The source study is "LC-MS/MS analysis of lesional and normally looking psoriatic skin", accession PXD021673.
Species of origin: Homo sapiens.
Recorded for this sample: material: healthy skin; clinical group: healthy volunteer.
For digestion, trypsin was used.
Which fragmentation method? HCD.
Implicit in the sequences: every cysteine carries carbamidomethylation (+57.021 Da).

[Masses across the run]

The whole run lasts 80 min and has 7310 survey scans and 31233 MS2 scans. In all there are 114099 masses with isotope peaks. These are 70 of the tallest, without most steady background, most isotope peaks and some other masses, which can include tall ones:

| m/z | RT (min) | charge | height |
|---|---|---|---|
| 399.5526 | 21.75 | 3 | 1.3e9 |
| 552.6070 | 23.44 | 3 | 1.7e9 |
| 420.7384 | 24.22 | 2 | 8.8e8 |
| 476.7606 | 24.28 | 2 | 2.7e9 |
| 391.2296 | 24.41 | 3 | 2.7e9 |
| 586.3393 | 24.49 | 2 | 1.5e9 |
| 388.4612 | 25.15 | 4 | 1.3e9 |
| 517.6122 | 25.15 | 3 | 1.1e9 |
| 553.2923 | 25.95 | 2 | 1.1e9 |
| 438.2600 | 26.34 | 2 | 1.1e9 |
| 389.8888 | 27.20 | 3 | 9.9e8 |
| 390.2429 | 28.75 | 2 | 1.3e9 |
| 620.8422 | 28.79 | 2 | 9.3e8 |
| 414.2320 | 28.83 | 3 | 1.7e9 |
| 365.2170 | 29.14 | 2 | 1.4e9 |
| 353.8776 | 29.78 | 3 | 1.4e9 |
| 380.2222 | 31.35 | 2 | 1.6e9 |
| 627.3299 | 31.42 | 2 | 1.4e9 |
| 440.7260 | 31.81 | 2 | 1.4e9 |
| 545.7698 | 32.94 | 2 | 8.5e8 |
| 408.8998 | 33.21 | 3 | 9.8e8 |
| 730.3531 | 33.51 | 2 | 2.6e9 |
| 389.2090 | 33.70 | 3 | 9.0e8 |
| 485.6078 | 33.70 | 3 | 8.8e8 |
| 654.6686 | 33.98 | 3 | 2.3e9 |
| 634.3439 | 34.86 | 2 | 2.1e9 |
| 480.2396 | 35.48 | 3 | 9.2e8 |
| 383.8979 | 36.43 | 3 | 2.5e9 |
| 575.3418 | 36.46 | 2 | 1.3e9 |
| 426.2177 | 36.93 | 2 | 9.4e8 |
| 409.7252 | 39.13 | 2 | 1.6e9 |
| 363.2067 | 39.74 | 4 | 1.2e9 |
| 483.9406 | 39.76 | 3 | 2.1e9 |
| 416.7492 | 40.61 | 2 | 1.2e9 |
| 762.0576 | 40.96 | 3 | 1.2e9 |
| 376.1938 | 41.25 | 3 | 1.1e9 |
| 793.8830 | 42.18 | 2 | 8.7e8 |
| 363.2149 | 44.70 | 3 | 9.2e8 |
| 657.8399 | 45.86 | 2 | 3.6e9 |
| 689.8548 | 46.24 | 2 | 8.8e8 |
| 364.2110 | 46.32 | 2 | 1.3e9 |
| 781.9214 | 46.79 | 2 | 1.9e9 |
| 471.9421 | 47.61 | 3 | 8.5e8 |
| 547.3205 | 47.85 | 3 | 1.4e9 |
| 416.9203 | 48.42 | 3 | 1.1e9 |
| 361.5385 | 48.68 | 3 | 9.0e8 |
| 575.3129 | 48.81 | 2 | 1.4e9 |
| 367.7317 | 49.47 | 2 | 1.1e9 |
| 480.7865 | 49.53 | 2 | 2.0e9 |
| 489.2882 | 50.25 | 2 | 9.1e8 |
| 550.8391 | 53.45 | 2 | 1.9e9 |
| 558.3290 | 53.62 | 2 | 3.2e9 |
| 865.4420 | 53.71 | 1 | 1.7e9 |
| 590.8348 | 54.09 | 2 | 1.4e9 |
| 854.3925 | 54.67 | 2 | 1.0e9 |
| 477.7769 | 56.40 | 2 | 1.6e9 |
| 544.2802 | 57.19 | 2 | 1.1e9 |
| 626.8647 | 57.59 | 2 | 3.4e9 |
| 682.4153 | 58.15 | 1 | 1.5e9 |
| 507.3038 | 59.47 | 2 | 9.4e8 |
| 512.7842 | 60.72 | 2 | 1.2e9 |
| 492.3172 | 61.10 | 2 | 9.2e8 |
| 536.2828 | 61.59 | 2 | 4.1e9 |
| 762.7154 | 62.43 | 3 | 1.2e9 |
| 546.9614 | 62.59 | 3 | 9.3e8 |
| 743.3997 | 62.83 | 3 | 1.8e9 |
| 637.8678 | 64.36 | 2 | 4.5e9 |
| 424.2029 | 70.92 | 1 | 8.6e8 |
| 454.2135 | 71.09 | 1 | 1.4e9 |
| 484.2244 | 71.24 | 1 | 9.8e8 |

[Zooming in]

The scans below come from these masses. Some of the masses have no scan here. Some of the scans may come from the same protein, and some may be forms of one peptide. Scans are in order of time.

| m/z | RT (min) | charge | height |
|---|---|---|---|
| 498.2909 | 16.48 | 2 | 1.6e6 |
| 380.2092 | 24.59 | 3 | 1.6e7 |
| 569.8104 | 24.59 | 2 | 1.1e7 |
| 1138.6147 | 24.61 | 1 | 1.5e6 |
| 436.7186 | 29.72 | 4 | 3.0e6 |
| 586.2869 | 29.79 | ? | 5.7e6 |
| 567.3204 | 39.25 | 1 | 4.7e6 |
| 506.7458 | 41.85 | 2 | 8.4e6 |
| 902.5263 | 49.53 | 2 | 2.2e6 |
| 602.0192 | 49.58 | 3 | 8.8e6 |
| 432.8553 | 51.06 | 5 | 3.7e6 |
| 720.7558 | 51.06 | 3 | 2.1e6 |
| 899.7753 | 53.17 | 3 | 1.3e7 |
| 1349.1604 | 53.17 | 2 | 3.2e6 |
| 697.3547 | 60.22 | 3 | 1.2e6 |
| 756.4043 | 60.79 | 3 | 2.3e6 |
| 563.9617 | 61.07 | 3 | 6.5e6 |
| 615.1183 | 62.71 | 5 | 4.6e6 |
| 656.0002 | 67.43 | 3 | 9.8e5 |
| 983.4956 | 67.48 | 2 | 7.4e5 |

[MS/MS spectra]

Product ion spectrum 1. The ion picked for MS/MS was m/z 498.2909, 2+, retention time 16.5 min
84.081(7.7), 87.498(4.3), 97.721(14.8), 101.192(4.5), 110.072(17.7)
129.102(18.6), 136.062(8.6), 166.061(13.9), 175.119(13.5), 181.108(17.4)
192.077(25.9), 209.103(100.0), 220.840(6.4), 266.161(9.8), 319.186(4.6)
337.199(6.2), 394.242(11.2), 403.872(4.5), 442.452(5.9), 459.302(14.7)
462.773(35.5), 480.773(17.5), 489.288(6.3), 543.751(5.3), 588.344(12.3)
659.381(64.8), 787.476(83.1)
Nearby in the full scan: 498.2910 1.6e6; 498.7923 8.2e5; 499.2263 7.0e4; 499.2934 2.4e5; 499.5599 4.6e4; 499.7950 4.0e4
Candidate: AHKAEGKVR
Confidence: firm
Competing matches: none in contention
Explained peaks: {"84.081": "immonium K-NH3", "110.072": "immonium H", "175.119": "y1", "181.108": "a2", "209.103": "b2", "266.161": "int HK", "319.186": "b3-H2O", "337.199": "b3", "394.242": "y7^2+", "459.302": "y4", "462.773": "y8^2+", "489.288": "precursor-H2O^2+", "588.344": "y5", "659.381": "y6", "787.476": "y7"}

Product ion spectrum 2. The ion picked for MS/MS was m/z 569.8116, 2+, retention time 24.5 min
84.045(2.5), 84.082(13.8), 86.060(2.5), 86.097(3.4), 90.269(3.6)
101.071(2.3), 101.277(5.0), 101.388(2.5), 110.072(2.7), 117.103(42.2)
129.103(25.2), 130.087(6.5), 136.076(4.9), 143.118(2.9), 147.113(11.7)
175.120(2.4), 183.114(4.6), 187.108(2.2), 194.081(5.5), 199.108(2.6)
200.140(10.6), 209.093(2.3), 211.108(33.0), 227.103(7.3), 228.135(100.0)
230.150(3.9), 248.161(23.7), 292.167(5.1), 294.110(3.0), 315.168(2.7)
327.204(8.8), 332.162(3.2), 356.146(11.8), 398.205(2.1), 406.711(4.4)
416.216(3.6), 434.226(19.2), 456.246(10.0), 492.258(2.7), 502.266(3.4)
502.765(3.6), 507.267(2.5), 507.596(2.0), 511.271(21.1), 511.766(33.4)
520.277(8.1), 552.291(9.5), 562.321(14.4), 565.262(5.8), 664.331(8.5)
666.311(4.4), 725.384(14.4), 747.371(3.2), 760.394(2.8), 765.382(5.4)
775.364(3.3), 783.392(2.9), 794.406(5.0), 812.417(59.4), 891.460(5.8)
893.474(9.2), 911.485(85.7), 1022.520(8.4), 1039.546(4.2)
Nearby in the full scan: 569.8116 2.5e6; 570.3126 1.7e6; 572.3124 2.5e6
Candidate: VQVSYKGETK
Confidence: firm
Competing matches: none in contention
Explained peaks: {"84.045": "immonium E-H2O", "84.082": "immonium K-NH3", "101.071": "immonium Q", "129.103": "y1-H2O", "130.087": "y1-NH3", "136.076": "immonium Y", "147.113": "y1", "187.108": "int VS", "200.140": "a2", "211.108": "b2-NH3", "228.135": "b2", "230.150": "y2-H2O", "248.161": "y2", "292.167": "int YK", "315.168": "int QVS", "327.204": "b3", "406.711": "y7^2+", "416.216": "y4-H2O", "434.226": "y4", "456.246": "y8^2+", "511.271": "y9-H2O^2+", "511.766": "y9-NH3^2+", "520.277": "y9^2+", "562.321": "y5", "725.384": "y6", "794.406": "y7-H2O", "812.417": "y7", "891.460": "b8", "893.474": "y8-H2O", "911.485": "y8", "1022.520": "y9-NH3", "1039.546": "y9"}

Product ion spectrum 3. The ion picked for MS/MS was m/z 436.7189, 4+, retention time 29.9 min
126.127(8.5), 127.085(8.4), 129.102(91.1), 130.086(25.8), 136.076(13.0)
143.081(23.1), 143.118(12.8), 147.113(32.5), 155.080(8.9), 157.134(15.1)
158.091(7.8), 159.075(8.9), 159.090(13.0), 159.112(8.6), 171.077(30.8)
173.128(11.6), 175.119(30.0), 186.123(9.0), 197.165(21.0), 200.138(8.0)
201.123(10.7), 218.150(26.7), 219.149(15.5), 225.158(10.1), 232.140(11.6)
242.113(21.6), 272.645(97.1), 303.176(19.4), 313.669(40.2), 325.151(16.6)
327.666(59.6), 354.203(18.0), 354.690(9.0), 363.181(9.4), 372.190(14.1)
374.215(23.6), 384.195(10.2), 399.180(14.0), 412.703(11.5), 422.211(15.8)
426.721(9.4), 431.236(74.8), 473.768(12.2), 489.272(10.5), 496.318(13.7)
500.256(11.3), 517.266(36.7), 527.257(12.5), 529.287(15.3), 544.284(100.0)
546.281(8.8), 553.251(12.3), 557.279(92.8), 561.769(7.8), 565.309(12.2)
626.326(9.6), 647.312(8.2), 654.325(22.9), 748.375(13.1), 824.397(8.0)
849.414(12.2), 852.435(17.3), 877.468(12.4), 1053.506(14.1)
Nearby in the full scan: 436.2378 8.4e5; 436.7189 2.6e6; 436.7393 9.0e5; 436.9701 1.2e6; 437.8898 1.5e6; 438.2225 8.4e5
Candidate: unassigned

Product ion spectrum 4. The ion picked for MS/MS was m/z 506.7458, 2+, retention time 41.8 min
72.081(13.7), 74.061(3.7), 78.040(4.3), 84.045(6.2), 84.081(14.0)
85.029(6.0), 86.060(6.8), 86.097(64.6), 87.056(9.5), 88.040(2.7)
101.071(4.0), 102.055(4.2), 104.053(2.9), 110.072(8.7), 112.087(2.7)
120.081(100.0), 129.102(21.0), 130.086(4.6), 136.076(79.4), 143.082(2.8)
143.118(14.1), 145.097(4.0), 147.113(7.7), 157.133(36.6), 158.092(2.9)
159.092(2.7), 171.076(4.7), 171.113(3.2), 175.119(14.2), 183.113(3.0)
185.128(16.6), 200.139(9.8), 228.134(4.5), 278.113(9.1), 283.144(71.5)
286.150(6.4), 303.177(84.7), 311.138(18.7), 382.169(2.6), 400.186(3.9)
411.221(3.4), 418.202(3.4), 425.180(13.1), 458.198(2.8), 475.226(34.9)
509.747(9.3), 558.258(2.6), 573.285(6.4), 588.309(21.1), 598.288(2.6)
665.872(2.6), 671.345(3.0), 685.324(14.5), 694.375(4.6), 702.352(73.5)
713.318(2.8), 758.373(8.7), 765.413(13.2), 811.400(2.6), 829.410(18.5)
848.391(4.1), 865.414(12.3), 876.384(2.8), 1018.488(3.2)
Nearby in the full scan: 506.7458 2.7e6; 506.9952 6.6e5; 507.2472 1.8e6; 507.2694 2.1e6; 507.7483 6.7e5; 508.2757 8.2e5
Candidate: FYNIGDQR
Confidence: firm
Competing matches: none in contention
Explained peaks: {"84.045": "immonium Q-NH3", "86.097": "immonium L/I", "87.056": "immonium N", "88.040": "immonium D", "101.071": "immonium Q", "112.087": "immonium R-NH3", "120.081": "immonium F", "136.076": "immonium Y", "143.118": "int IG-CO", "158.092": "y1-NH3", "171.113": "int IG", "175.119": "y1", "200.139": "int NI-CO", "228.134": "int NI", "278.113": "int YN", "283.144": "a2", "286.150": "y2-NH3", "303.177": "y2", "311.138": "b2", "418.202": "y3", "425.180": "b3", "458.198": "y4-NH3", "475.226": "y4", "588.309": "y5", "685.324": "y6-NH3", "702.352": "y6", "848.391": "y7-NH3", "865.414": "y7"}

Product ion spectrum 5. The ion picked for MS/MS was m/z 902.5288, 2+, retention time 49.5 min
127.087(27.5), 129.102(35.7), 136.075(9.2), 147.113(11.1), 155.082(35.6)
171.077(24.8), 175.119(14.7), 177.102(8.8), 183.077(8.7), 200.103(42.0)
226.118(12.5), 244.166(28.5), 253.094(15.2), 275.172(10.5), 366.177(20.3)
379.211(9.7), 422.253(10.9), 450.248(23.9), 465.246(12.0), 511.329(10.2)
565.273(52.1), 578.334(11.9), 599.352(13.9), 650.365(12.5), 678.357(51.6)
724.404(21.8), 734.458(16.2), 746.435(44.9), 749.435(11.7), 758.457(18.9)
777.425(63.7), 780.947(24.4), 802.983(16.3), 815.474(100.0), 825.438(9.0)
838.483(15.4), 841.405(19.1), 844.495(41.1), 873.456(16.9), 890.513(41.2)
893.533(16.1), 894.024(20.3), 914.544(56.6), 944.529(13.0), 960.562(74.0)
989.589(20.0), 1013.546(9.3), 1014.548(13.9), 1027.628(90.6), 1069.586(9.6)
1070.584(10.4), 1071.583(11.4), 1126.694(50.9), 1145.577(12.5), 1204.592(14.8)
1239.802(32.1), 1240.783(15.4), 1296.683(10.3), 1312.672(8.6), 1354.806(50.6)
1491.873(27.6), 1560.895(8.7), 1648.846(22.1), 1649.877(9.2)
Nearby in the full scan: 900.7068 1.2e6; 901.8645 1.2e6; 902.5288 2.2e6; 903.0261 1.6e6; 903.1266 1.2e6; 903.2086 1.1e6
Candidate: AQIHDLVLVGGSTRIPK
Confidence: firm
Competing matches: none in contention
Explained peaks: {"129.102": "y1-H2O", "147.113": "y1", "183.077": "b2-NH3", "200.103": "b2", "244.166": "y2", "253.094": "int HD", "366.177": "int IHD", "379.211": "int QIH", "422.253": "a4", "450.248": "b4", "465.246": "int HDLV", "565.273": "b5", "650.365": "a6", "678.357": "b6", "724.404": "b14^2+", "746.435": "y14^2+", "749.435": "a7", "758.457": "y7", "777.425": "b7", "780.947": "b15^2+", "802.983": "y15^2+", "815.474": "y8", "890.513": "b8", "914.544": "y9", "989.589": "b9", "1027.628": "y10", "1126.694": "y11", "1354.806": "y13", "1491.873": "y14", "1560.895": "b15"}

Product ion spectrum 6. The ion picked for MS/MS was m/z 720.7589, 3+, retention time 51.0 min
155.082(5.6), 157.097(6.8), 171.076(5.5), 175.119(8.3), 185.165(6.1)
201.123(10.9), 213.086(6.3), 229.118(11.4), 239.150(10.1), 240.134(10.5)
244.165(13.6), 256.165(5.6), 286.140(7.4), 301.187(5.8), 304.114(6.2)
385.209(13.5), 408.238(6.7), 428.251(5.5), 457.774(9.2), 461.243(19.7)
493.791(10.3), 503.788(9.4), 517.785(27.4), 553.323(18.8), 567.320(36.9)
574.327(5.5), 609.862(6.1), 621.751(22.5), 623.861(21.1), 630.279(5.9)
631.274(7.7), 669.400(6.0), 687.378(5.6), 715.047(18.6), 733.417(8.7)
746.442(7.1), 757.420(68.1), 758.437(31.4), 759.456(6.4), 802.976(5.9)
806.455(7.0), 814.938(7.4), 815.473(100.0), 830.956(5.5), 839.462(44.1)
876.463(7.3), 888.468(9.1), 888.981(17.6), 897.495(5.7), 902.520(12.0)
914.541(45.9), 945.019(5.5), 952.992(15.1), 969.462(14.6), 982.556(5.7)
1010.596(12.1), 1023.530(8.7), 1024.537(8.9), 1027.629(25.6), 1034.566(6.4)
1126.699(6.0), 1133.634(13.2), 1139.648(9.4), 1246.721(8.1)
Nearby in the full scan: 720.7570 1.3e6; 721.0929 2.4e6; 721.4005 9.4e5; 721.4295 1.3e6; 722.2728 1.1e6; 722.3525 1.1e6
Compared with scan 5, this peptide measures about 356.21 Da heavier. Shared peaks include scan 5's y2, y8, y9, y10, y11, y14^2+ and y15^2+. Moved by the same mass, divided by the ion's charge: that scan's b4 to 806.455 (b7 here), b6 to 1034.566 (b9 here), b7 to 1133.634 (b10 here), b8 to 1246.721 (b11 here), b14^2+ to 902.520 (b17^2+ here).
Candidate: LDKAQIHDLVLVGGSTRIPK
Confidence: good
Competing matches: none in contention
Explained peaks: {"157.097": "int VG", "201.123": "a2", "229.118": "b2", "244.165": "y2", "408.238": "y8^2+", "428.251": "b4", "457.774": "y9^2+", "461.243": "b8^2+", "517.785": "b9^2+", "567.320": "b10^2+", "623.861": "b11^2+", "669.400": "b6", "746.442": "y14^2+", "802.976": "y15^2+", "806.455": "b7", "815.473": "y8", "902.520": "b17^2+", "914.541": "y9", "1010.596": "y10-NH3", "1027.629": "y10", "1034.566": "b9", "1126.699": "y11", "1133.634": "b10", "1246.721": "b11"}

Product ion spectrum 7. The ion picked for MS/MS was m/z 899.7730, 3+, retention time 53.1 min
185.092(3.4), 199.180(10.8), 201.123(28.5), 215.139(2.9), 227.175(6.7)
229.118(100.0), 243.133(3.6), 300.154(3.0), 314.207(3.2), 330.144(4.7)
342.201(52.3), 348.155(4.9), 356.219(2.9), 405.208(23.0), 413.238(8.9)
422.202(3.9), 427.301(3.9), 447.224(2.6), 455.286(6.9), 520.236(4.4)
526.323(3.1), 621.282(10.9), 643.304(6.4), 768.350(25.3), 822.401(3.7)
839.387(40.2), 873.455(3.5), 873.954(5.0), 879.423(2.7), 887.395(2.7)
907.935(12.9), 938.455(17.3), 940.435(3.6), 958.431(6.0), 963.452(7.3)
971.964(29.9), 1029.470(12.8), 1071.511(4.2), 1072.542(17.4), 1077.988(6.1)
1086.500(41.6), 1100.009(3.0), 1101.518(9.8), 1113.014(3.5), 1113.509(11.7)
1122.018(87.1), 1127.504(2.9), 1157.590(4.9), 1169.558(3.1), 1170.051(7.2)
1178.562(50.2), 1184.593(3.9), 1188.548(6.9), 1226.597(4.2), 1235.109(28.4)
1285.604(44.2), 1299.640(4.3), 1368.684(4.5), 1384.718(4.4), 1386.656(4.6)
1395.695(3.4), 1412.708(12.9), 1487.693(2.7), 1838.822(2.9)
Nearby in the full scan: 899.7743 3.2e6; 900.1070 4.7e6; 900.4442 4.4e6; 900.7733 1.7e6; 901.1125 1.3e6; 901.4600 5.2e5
Candidate: VEIIANDQGNRTTPSYVAFTDTER
Confidence: tentative
Competing matches: VEILANDQGNRTTPSYVAFTDTER - tentative
Explained peaks (top candidate): {"185.092": "int PS", "199.180": "int II-CO", "201.123": "a2", "215.139": "int EI-CO", "227.175": "int II", "229.118": "b2", "243.133": "int EI", "300.154": "int TTP", "314.207": "a3", "330.144": "int PSY-H2O", "342.201": "b3", "348.155": "int PSY", "356.219": "int EII", "405.208": "y3", "447.224": "int PSYV", "455.286": "b4", "520.236": "y4", "526.323": "b5", "621.282": "y5", "643.304": "y11^2+", "768.350": "y6", "822.401": "y14^2+", "839.387": "y7", "879.423": "y15^2+", "907.935": "y16^2+", "938.455": "y8", "963.452": "y17-NH3^2+", "971.964": "y17^2+", "1029.470": "y18^2+", "1077.988": "y19-NH3^2+", "1086.500": "y19^2+", "1101.518": "y9", "1113.014": "y20-H2O^2+", "1113.509": "y20-NH3^2+", "1122.018": "y20^2+", "1169.558": "y21-H2O^2+", "1170.051": "y21-NH3^2+", "1178.562": "y21^2+", "1188.548": "y10", "1226.597": "y22-NH3^2+", "1235.109": "y22^2+", "1285.604": "y11", "1384.718": "a13", "1386.656": "y12", "1412.708": "b13", "1487.693": "y13"}

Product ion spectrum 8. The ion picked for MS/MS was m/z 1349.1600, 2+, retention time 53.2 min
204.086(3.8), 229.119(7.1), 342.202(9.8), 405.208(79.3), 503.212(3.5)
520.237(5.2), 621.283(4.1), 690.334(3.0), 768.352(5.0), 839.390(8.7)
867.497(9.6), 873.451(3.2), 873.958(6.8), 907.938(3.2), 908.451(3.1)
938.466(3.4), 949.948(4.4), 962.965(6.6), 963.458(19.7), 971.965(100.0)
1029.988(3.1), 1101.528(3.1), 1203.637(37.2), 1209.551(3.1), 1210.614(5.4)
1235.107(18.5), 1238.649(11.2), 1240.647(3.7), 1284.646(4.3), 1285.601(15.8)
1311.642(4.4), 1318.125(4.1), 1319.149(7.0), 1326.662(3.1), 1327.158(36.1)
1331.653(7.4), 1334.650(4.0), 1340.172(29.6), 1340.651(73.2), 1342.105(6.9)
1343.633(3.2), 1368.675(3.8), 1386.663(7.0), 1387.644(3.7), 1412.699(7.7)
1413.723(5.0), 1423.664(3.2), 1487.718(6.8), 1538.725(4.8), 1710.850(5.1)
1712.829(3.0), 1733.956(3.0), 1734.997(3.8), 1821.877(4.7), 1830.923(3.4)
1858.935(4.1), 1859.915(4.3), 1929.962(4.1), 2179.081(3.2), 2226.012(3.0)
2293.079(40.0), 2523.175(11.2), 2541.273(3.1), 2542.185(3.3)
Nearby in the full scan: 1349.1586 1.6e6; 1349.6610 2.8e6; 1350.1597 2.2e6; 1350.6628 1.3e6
Candidate: VEIIANDQGNRTTPSYVAFTDTER
Confidence: tentative
Competing matches: VEILANDQGNRTTPSYVAFTDTER - tentative
Explained peaks (top candidate): {"229.119": "b2", "342.202": "b3", "405.208": "y3", "503.212": "y4-NH3", "520.237": "y4", "621.283": "y5", "768.352": "y6", "839.390": "y7", "907.938": "y16^2+", "938.466": "y8", "962.965": "y17-H2O^2+", "963.458": "y17-NH3^2+", "971.965": "y17^2+", "1101.528": "y9", "1210.614": "b11", "1235.107": "y22^2+", "1285.601": "y11", "1311.642": "b12", "1340.172": "precursor-H2O^2+", "1340.651": "precursor-NH3^2+", "1386.663": "y12", "1412.699": "b13", "1487.718": "y13", "1830.923": "a17", "1858.935": "b17", "1929.962": "b18", "2226.012": "y20-NH3", "2293.079": "b21", "2523.175": "b23"}

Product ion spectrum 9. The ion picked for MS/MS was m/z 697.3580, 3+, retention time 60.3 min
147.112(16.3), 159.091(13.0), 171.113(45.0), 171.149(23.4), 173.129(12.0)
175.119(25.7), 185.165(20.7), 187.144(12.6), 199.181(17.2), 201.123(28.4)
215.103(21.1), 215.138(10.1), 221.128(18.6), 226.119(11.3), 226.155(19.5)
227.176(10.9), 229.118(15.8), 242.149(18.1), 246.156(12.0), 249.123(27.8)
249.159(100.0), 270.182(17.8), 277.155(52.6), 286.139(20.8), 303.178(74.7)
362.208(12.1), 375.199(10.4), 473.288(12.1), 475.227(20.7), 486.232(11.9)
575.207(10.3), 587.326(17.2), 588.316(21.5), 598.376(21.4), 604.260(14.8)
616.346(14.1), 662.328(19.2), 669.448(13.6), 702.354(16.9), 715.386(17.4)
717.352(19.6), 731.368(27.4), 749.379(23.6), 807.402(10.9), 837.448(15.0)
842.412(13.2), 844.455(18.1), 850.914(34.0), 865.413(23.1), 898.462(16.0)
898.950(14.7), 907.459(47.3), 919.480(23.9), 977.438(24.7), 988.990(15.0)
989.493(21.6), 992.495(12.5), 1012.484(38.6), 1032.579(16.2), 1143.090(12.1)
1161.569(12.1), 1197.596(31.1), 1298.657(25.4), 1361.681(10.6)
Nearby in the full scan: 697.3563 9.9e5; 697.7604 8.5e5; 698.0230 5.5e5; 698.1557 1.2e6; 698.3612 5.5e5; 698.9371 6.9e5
Compared with scan 4, the neutral mass is about 1077.58 Da heavier. Recurring here: scan 4's y1, y2, y4, y5, y6 and y7.
Candidate: IYLSDSLTGKFYNIGDQR
Confidence: firm
Competing matches: none in contention
Explained peaks: {"171.113": "int IG", "173.129": "int LS-CO", "175.119": "y1", "187.144": "int LT-CO", "201.123": "int LS", "215.138": "int LT", "249.159": "a2", "277.155": "b2", "286.139": "int IGD", "303.178": "y2", "475.227": "y4", "588.316": "y5", "702.354": "y6", "807.402": "y14^2+", "850.914": "y15^2+", "865.413": "y7", "898.950": "y16-NH3^2+", "907.459": "y16^2+", "988.990": "y17^2+", "989.493": "y17^2+ iso1", "1012.484": "y8", "1197.596": "y10", "1298.657": "y11"}

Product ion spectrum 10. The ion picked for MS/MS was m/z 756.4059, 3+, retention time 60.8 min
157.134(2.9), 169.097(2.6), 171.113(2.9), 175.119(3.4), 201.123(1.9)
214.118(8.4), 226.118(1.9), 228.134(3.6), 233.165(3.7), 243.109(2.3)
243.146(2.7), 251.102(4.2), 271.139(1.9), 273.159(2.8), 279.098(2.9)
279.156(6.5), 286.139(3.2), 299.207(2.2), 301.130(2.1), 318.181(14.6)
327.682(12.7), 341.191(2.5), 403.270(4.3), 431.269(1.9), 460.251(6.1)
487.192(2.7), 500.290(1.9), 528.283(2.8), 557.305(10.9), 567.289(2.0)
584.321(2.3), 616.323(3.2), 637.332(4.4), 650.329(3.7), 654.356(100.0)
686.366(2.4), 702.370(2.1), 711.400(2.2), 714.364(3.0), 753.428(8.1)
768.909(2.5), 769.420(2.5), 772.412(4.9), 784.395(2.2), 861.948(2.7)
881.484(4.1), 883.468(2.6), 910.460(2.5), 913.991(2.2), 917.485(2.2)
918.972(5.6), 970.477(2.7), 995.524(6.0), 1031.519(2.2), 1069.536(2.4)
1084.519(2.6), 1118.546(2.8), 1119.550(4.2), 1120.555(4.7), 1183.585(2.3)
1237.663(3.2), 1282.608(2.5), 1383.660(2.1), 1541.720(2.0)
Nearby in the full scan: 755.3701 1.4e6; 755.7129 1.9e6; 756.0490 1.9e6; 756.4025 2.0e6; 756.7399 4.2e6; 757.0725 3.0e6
Candidate: LGFINWDAINKNQVPPPSTR
Confidence: firm
Competing matches: none in contention
Explained peaks: {"171.113": "b2", "175.119": "y1", "228.134": "int IN", "243.109": "int NQ", "243.146": "int NK", "279.156": "y5^2+", "286.139": "int PST", "301.130": "int NW", "318.181": "b3", "327.682": "y6^2+", "403.270": "a4", "431.269": "b4", "460.251": "y4", "487.192": "int NWDA", "528.283": "b5-NH3", "557.305": "y5", "637.332": "y6-NH3", "654.356": "y6", "711.400": "y13^2+", "714.364": "b6-NH3", "753.428": "y7", "768.909": "y14^2+", "861.948": "y15^2+", "881.484": "y8", "910.460": "y16-NH3^2+", "918.972": "y16^2+", "995.524": "y9", "1237.663": "y11"}

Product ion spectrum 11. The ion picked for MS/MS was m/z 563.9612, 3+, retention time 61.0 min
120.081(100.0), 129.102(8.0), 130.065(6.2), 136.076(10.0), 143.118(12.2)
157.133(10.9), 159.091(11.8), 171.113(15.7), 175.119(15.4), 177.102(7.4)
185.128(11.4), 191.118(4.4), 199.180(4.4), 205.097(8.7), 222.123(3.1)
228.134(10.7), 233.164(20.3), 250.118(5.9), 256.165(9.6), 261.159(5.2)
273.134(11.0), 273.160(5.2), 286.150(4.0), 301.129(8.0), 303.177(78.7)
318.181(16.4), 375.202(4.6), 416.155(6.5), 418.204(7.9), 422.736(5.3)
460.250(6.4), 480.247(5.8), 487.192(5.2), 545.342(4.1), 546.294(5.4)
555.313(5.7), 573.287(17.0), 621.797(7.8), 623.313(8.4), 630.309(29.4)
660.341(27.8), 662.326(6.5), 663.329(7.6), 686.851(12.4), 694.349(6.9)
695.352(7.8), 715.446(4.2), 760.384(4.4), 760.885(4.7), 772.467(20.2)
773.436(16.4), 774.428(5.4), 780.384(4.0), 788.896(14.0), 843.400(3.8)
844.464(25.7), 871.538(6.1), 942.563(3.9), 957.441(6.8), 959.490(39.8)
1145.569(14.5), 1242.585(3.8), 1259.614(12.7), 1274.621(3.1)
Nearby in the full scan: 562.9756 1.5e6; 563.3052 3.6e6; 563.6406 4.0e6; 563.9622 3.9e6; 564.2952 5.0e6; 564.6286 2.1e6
Candidate: LGFINWDAINKDQR
Confidence: firm
Competing matches: none in contention
Explained peaks: {"120.081": "immonium F", "143.118": "a2", "159.091": "immonium W", "171.113": "b2", "175.119": "y1", "177.102": "int GF-CO", "205.097": "int GF", "228.134": "int IN", "233.164": "int FI-CO", "261.159": "int FI", "273.134": "int NW-CO", "286.150": "y2-NH3", "301.129": "int NW", "303.177": "y2", "318.181": "b3", "375.202": "int FIN", "416.155": "int NWD", "418.204": "y3", "422.736": "y7^2+", "480.247": "y8^2+", "487.192": "int NWDA", "546.294": "y4", "573.287": "y9^2+", "621.797": "y10-NH3^2+", "630.309": "y10^2+", "660.341": "y5", "686.851": "y11^2+", "694.349": "b12^2+", "760.384": "y12^2+", "760.885": "y12^2+ iso1", "780.384": "y13-NH3^2+", "788.896": "y13^2+", "844.464": "y7", "959.490": "y8", "1145.569": "y9", "1242.585": "y10-NH3", "1259.614": "y10"}
Probable co-eluting peptide: ALAVGGLGSIIR/2 at m/z 563.85, with b2 185.128, b3 256.165, y5 545.342, y7 715.446, y8 772.467, y9 871.538

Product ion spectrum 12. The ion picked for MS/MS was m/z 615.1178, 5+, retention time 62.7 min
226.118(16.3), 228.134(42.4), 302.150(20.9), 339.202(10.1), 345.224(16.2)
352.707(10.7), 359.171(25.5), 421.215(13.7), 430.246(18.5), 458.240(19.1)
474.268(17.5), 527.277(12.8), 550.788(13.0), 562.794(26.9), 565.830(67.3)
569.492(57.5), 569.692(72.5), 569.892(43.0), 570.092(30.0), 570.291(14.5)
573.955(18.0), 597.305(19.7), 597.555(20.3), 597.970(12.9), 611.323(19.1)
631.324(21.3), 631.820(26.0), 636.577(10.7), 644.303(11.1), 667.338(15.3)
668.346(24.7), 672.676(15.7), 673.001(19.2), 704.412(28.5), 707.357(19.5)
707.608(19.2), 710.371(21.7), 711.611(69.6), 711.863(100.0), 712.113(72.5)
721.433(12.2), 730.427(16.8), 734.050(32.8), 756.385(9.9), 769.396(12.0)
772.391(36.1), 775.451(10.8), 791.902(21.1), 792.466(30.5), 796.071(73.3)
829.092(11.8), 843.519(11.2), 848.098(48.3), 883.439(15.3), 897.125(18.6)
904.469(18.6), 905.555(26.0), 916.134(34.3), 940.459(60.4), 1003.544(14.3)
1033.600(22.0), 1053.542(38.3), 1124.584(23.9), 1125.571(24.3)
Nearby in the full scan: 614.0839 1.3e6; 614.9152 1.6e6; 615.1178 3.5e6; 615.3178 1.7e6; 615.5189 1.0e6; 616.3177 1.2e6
Candidate: QVPGFGVADALGNRVGEAAHALGNTGHEIGR via the M+1 peak
Confidence: firm
Competing matches: none in contention
Explained peaks: {"228.134": "b2", "302.150": "int PGF", "345.224": "y3", "359.171": "int PGFG", "421.215": "y12^3+", "458.240": "int PGFGV", "474.268": "y4", "527.277": "y10^2+", "562.794": "y11^2+", "569.492": "y29^5+", "569.692": "y29^5+ iso1", "569.892": "y29^5+ iso2", "570.092": "y29^5+ iso3", "611.323": "y5", "631.324": "y12^2+", "631.820": "y12^2+ iso1", "668.346": "y6", "672.676": "y20^3+", "710.371": "y21^3+", "734.050": "y22^3+", "769.396": "y7", "772.391": "y23^3+", "796.071": "y24^3+", "829.092": "y25^3+", "848.098": "y26^3+", "883.439": "y8", "897.125": "y27^3+", "916.134": "y28^3+", "940.459": "y9", "1053.542": "y10", "1124.584": "y11"}

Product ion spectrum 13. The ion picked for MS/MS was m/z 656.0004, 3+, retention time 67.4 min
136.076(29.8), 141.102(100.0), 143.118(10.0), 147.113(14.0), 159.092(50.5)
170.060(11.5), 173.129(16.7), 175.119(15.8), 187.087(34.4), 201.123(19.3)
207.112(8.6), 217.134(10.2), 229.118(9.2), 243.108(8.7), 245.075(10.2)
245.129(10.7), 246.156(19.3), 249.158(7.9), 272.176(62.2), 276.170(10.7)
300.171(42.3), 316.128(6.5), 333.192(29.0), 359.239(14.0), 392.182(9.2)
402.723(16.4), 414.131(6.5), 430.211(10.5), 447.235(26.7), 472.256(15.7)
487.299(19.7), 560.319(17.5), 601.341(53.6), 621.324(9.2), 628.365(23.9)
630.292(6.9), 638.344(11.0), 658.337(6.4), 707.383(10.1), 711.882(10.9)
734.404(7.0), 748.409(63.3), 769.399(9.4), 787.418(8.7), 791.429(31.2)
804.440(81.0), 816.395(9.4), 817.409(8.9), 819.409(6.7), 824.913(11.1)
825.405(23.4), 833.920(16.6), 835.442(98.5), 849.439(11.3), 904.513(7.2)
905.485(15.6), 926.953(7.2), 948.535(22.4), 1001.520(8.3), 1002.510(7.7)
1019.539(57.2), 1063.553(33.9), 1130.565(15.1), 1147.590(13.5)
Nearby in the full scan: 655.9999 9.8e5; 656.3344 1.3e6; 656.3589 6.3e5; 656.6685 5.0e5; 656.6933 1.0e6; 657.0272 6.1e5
Candidate: LWEDFKQNTPFLNWK
Confidence: firm
Competing matches: none in contention
Explained peaks: {"147.113": "y1", "159.092": "immonium W", "217.134": "int PF-CO", "243.108": "int QN", "245.075": "int ED", "245.129": "int PF", "272.176": "a2", "276.170": "int FK", "300.171": "b2", "316.128": "int WE", "333.192": "y2", "402.723": "y6^2+", "430.211": "y3-NH3", "447.235": "y3", "472.256": "int PFLN", "560.319": "y4", "638.344": "y10^2+", "658.337": "int PFLNW", "707.383": "y5", "711.882": "y11^2+", "769.399": "y12^2+", "787.418": "y6-NH3", "804.440": "y6", "817.409": "b13^2+", "819.409": "b6", "824.913": "y13-H2O^2+", "825.405": "y13-NH3^2+", "833.920": "y13^2+", "905.485": "y7", "926.953": "y14^2+", "1001.520": "y8-H2O", "1002.510": "y8-NH3", "1019.539": "y8", "1130.565": "y9-NH3", "1147.590": "y9"}
Probable co-eluting peptide: GLKSLEYLDLSFNQIAR/3 at m/z 656.36, with y1 175.119, y2 246.156, y3 359.239, y4 487.299, y5 601.341, b6 628.365, y6 748.409, b7 791.429, y7 835.442, b8 904.513, y9 1063.553

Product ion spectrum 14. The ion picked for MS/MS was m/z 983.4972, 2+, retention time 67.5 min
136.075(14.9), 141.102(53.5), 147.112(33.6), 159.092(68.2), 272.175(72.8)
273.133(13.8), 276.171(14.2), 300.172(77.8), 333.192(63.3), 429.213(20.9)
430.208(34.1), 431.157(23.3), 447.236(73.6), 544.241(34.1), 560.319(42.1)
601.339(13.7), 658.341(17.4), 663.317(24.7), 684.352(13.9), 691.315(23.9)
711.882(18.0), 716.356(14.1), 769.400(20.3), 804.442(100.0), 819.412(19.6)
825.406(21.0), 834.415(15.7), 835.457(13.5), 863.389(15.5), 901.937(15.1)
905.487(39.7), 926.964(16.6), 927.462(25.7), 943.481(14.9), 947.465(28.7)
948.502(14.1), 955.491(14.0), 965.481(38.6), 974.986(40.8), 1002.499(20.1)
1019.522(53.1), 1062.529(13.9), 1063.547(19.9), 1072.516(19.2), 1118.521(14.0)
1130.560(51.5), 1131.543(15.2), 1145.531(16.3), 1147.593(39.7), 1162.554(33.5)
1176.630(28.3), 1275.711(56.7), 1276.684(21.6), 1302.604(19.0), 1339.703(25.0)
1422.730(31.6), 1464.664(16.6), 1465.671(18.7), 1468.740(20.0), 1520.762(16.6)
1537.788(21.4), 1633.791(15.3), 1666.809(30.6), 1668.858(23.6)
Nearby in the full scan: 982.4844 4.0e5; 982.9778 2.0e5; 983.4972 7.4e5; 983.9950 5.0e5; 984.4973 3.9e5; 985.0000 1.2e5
Same neutral mass as scan 13, in a different charge state and at about the same time. Recurring here: that scan's y4, y6, y7, y8, y9, y11^2+, y12^2+ and y14^2+.
Candidate: LWEDFKQNTPFLNWK
Confidence: firm
Competing matches: none in contention
Explained peaks: {"147.112": "y1", "159.092": "immonium W", "272.175": "a2", "276.171": "int FK", "300.172": "b2", "333.192": "y2", "429.213": "b3", "430.208": "y3-NH3", "431.157": "int WED", "447.236": "y3", "544.241": "b4", "560.319": "y4", "663.317": "a5", "691.315": "b5", "711.882": "y11^2+", "769.400": "y12^2+", "804.442": "y6", "819.412": "b6", "825.406": "y13-NH3^2+", "901.937": "b14-NH3^2+", "905.487": "y7", "926.964": "y14^2+", "927.462": "y14^2+ iso1", "947.465": "b7", "974.986": "precursor-NH3^2+", "1002.499": "y8-NH3", "1019.522": "y8", "1130.560": "y9-NH3", "1145.531": "b9-NH3", "1147.593": "y9", "1162.554": "b9", "1520.762": "y12-NH3", "1537.788": "y12", "1633.791": "b13", "1666.809": "y13"}
Probable co-eluting peptide: GLKSLEYLDLSFNQIAR/2 at m/z 984.03, with y5 601.339, y11 1339.703, y12 1468.740, y14 1668.858

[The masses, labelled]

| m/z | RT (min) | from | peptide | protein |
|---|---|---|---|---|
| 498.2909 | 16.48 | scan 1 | AHKAEGKVR | PRDX5 |
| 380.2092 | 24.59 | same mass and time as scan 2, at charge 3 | VQVSYKGETK | HSPA1A |
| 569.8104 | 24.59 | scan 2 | VQVSYKGETK | HSPA1A |
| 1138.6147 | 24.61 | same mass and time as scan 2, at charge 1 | VQVSYKGETK | HSPA1A |
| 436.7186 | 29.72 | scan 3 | unknown | - |
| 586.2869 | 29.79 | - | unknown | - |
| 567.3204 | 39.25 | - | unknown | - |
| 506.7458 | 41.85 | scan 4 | FYNIGDQR | ABI3BP |
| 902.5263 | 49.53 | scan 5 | AQIHDLVLVGGSTRIPK | HSPA1A |
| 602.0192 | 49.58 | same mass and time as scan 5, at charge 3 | AQIHDLVLVGGSTRIPK | HSPA1A |
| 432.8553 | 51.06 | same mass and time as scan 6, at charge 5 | LDKAQIHDLVLVGGSTRIPK | HSPA1A |
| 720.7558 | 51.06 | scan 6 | LDKAQIHDLVLVGGSTRIPK | HSPA1A |
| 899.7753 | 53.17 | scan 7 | VEIIANDQGNRTTPSYVAFTDTER (I or L uncertain) | HSPA1A (or a close relative) |
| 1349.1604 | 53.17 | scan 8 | VEIIANDQGNRTTPSYVAFTDTER (I or L uncertain) | HSPA1A (or a close relative) |
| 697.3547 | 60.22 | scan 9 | IYLSDSLTGKFYNIGDQR | ABI3BP |
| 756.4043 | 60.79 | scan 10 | LGFINWDAINKNQVPPPSTR | DMKN |
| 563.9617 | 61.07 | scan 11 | LGFINWDAINKDQR | a variant or close relative of DMKN |
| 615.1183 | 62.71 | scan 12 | QVPGFGVADALGNRVGEAAHALGNTGHEIGR via the M+1 peak | DMKN |
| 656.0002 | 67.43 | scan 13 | LWEDFKQNTPFLNWK | DMKN |
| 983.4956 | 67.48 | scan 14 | LWEDFKQNTPFLNWK | DMKN |

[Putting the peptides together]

- Scans 2, 5, 6, 7 and 8: 4 peptides of Heat shock 70 kDa protein 1A (HSPA1A, P0DMV8). These scans cover residues 26-49, 103-112 and 326-345 of its 641 residues. 1 of the peptides could also come from a close relative.
- Scans 4 and 9: 2 peptides of Target of Nesh-SH3 (ABI3BP, Q7Z7G0). These scans cover residues 982-999 of its 1068 residues.
- Scans 10, 11, 12, 13 and 14: 4 peptides of Dermokine (DMKN, Q6E0U4) or of its close relatives.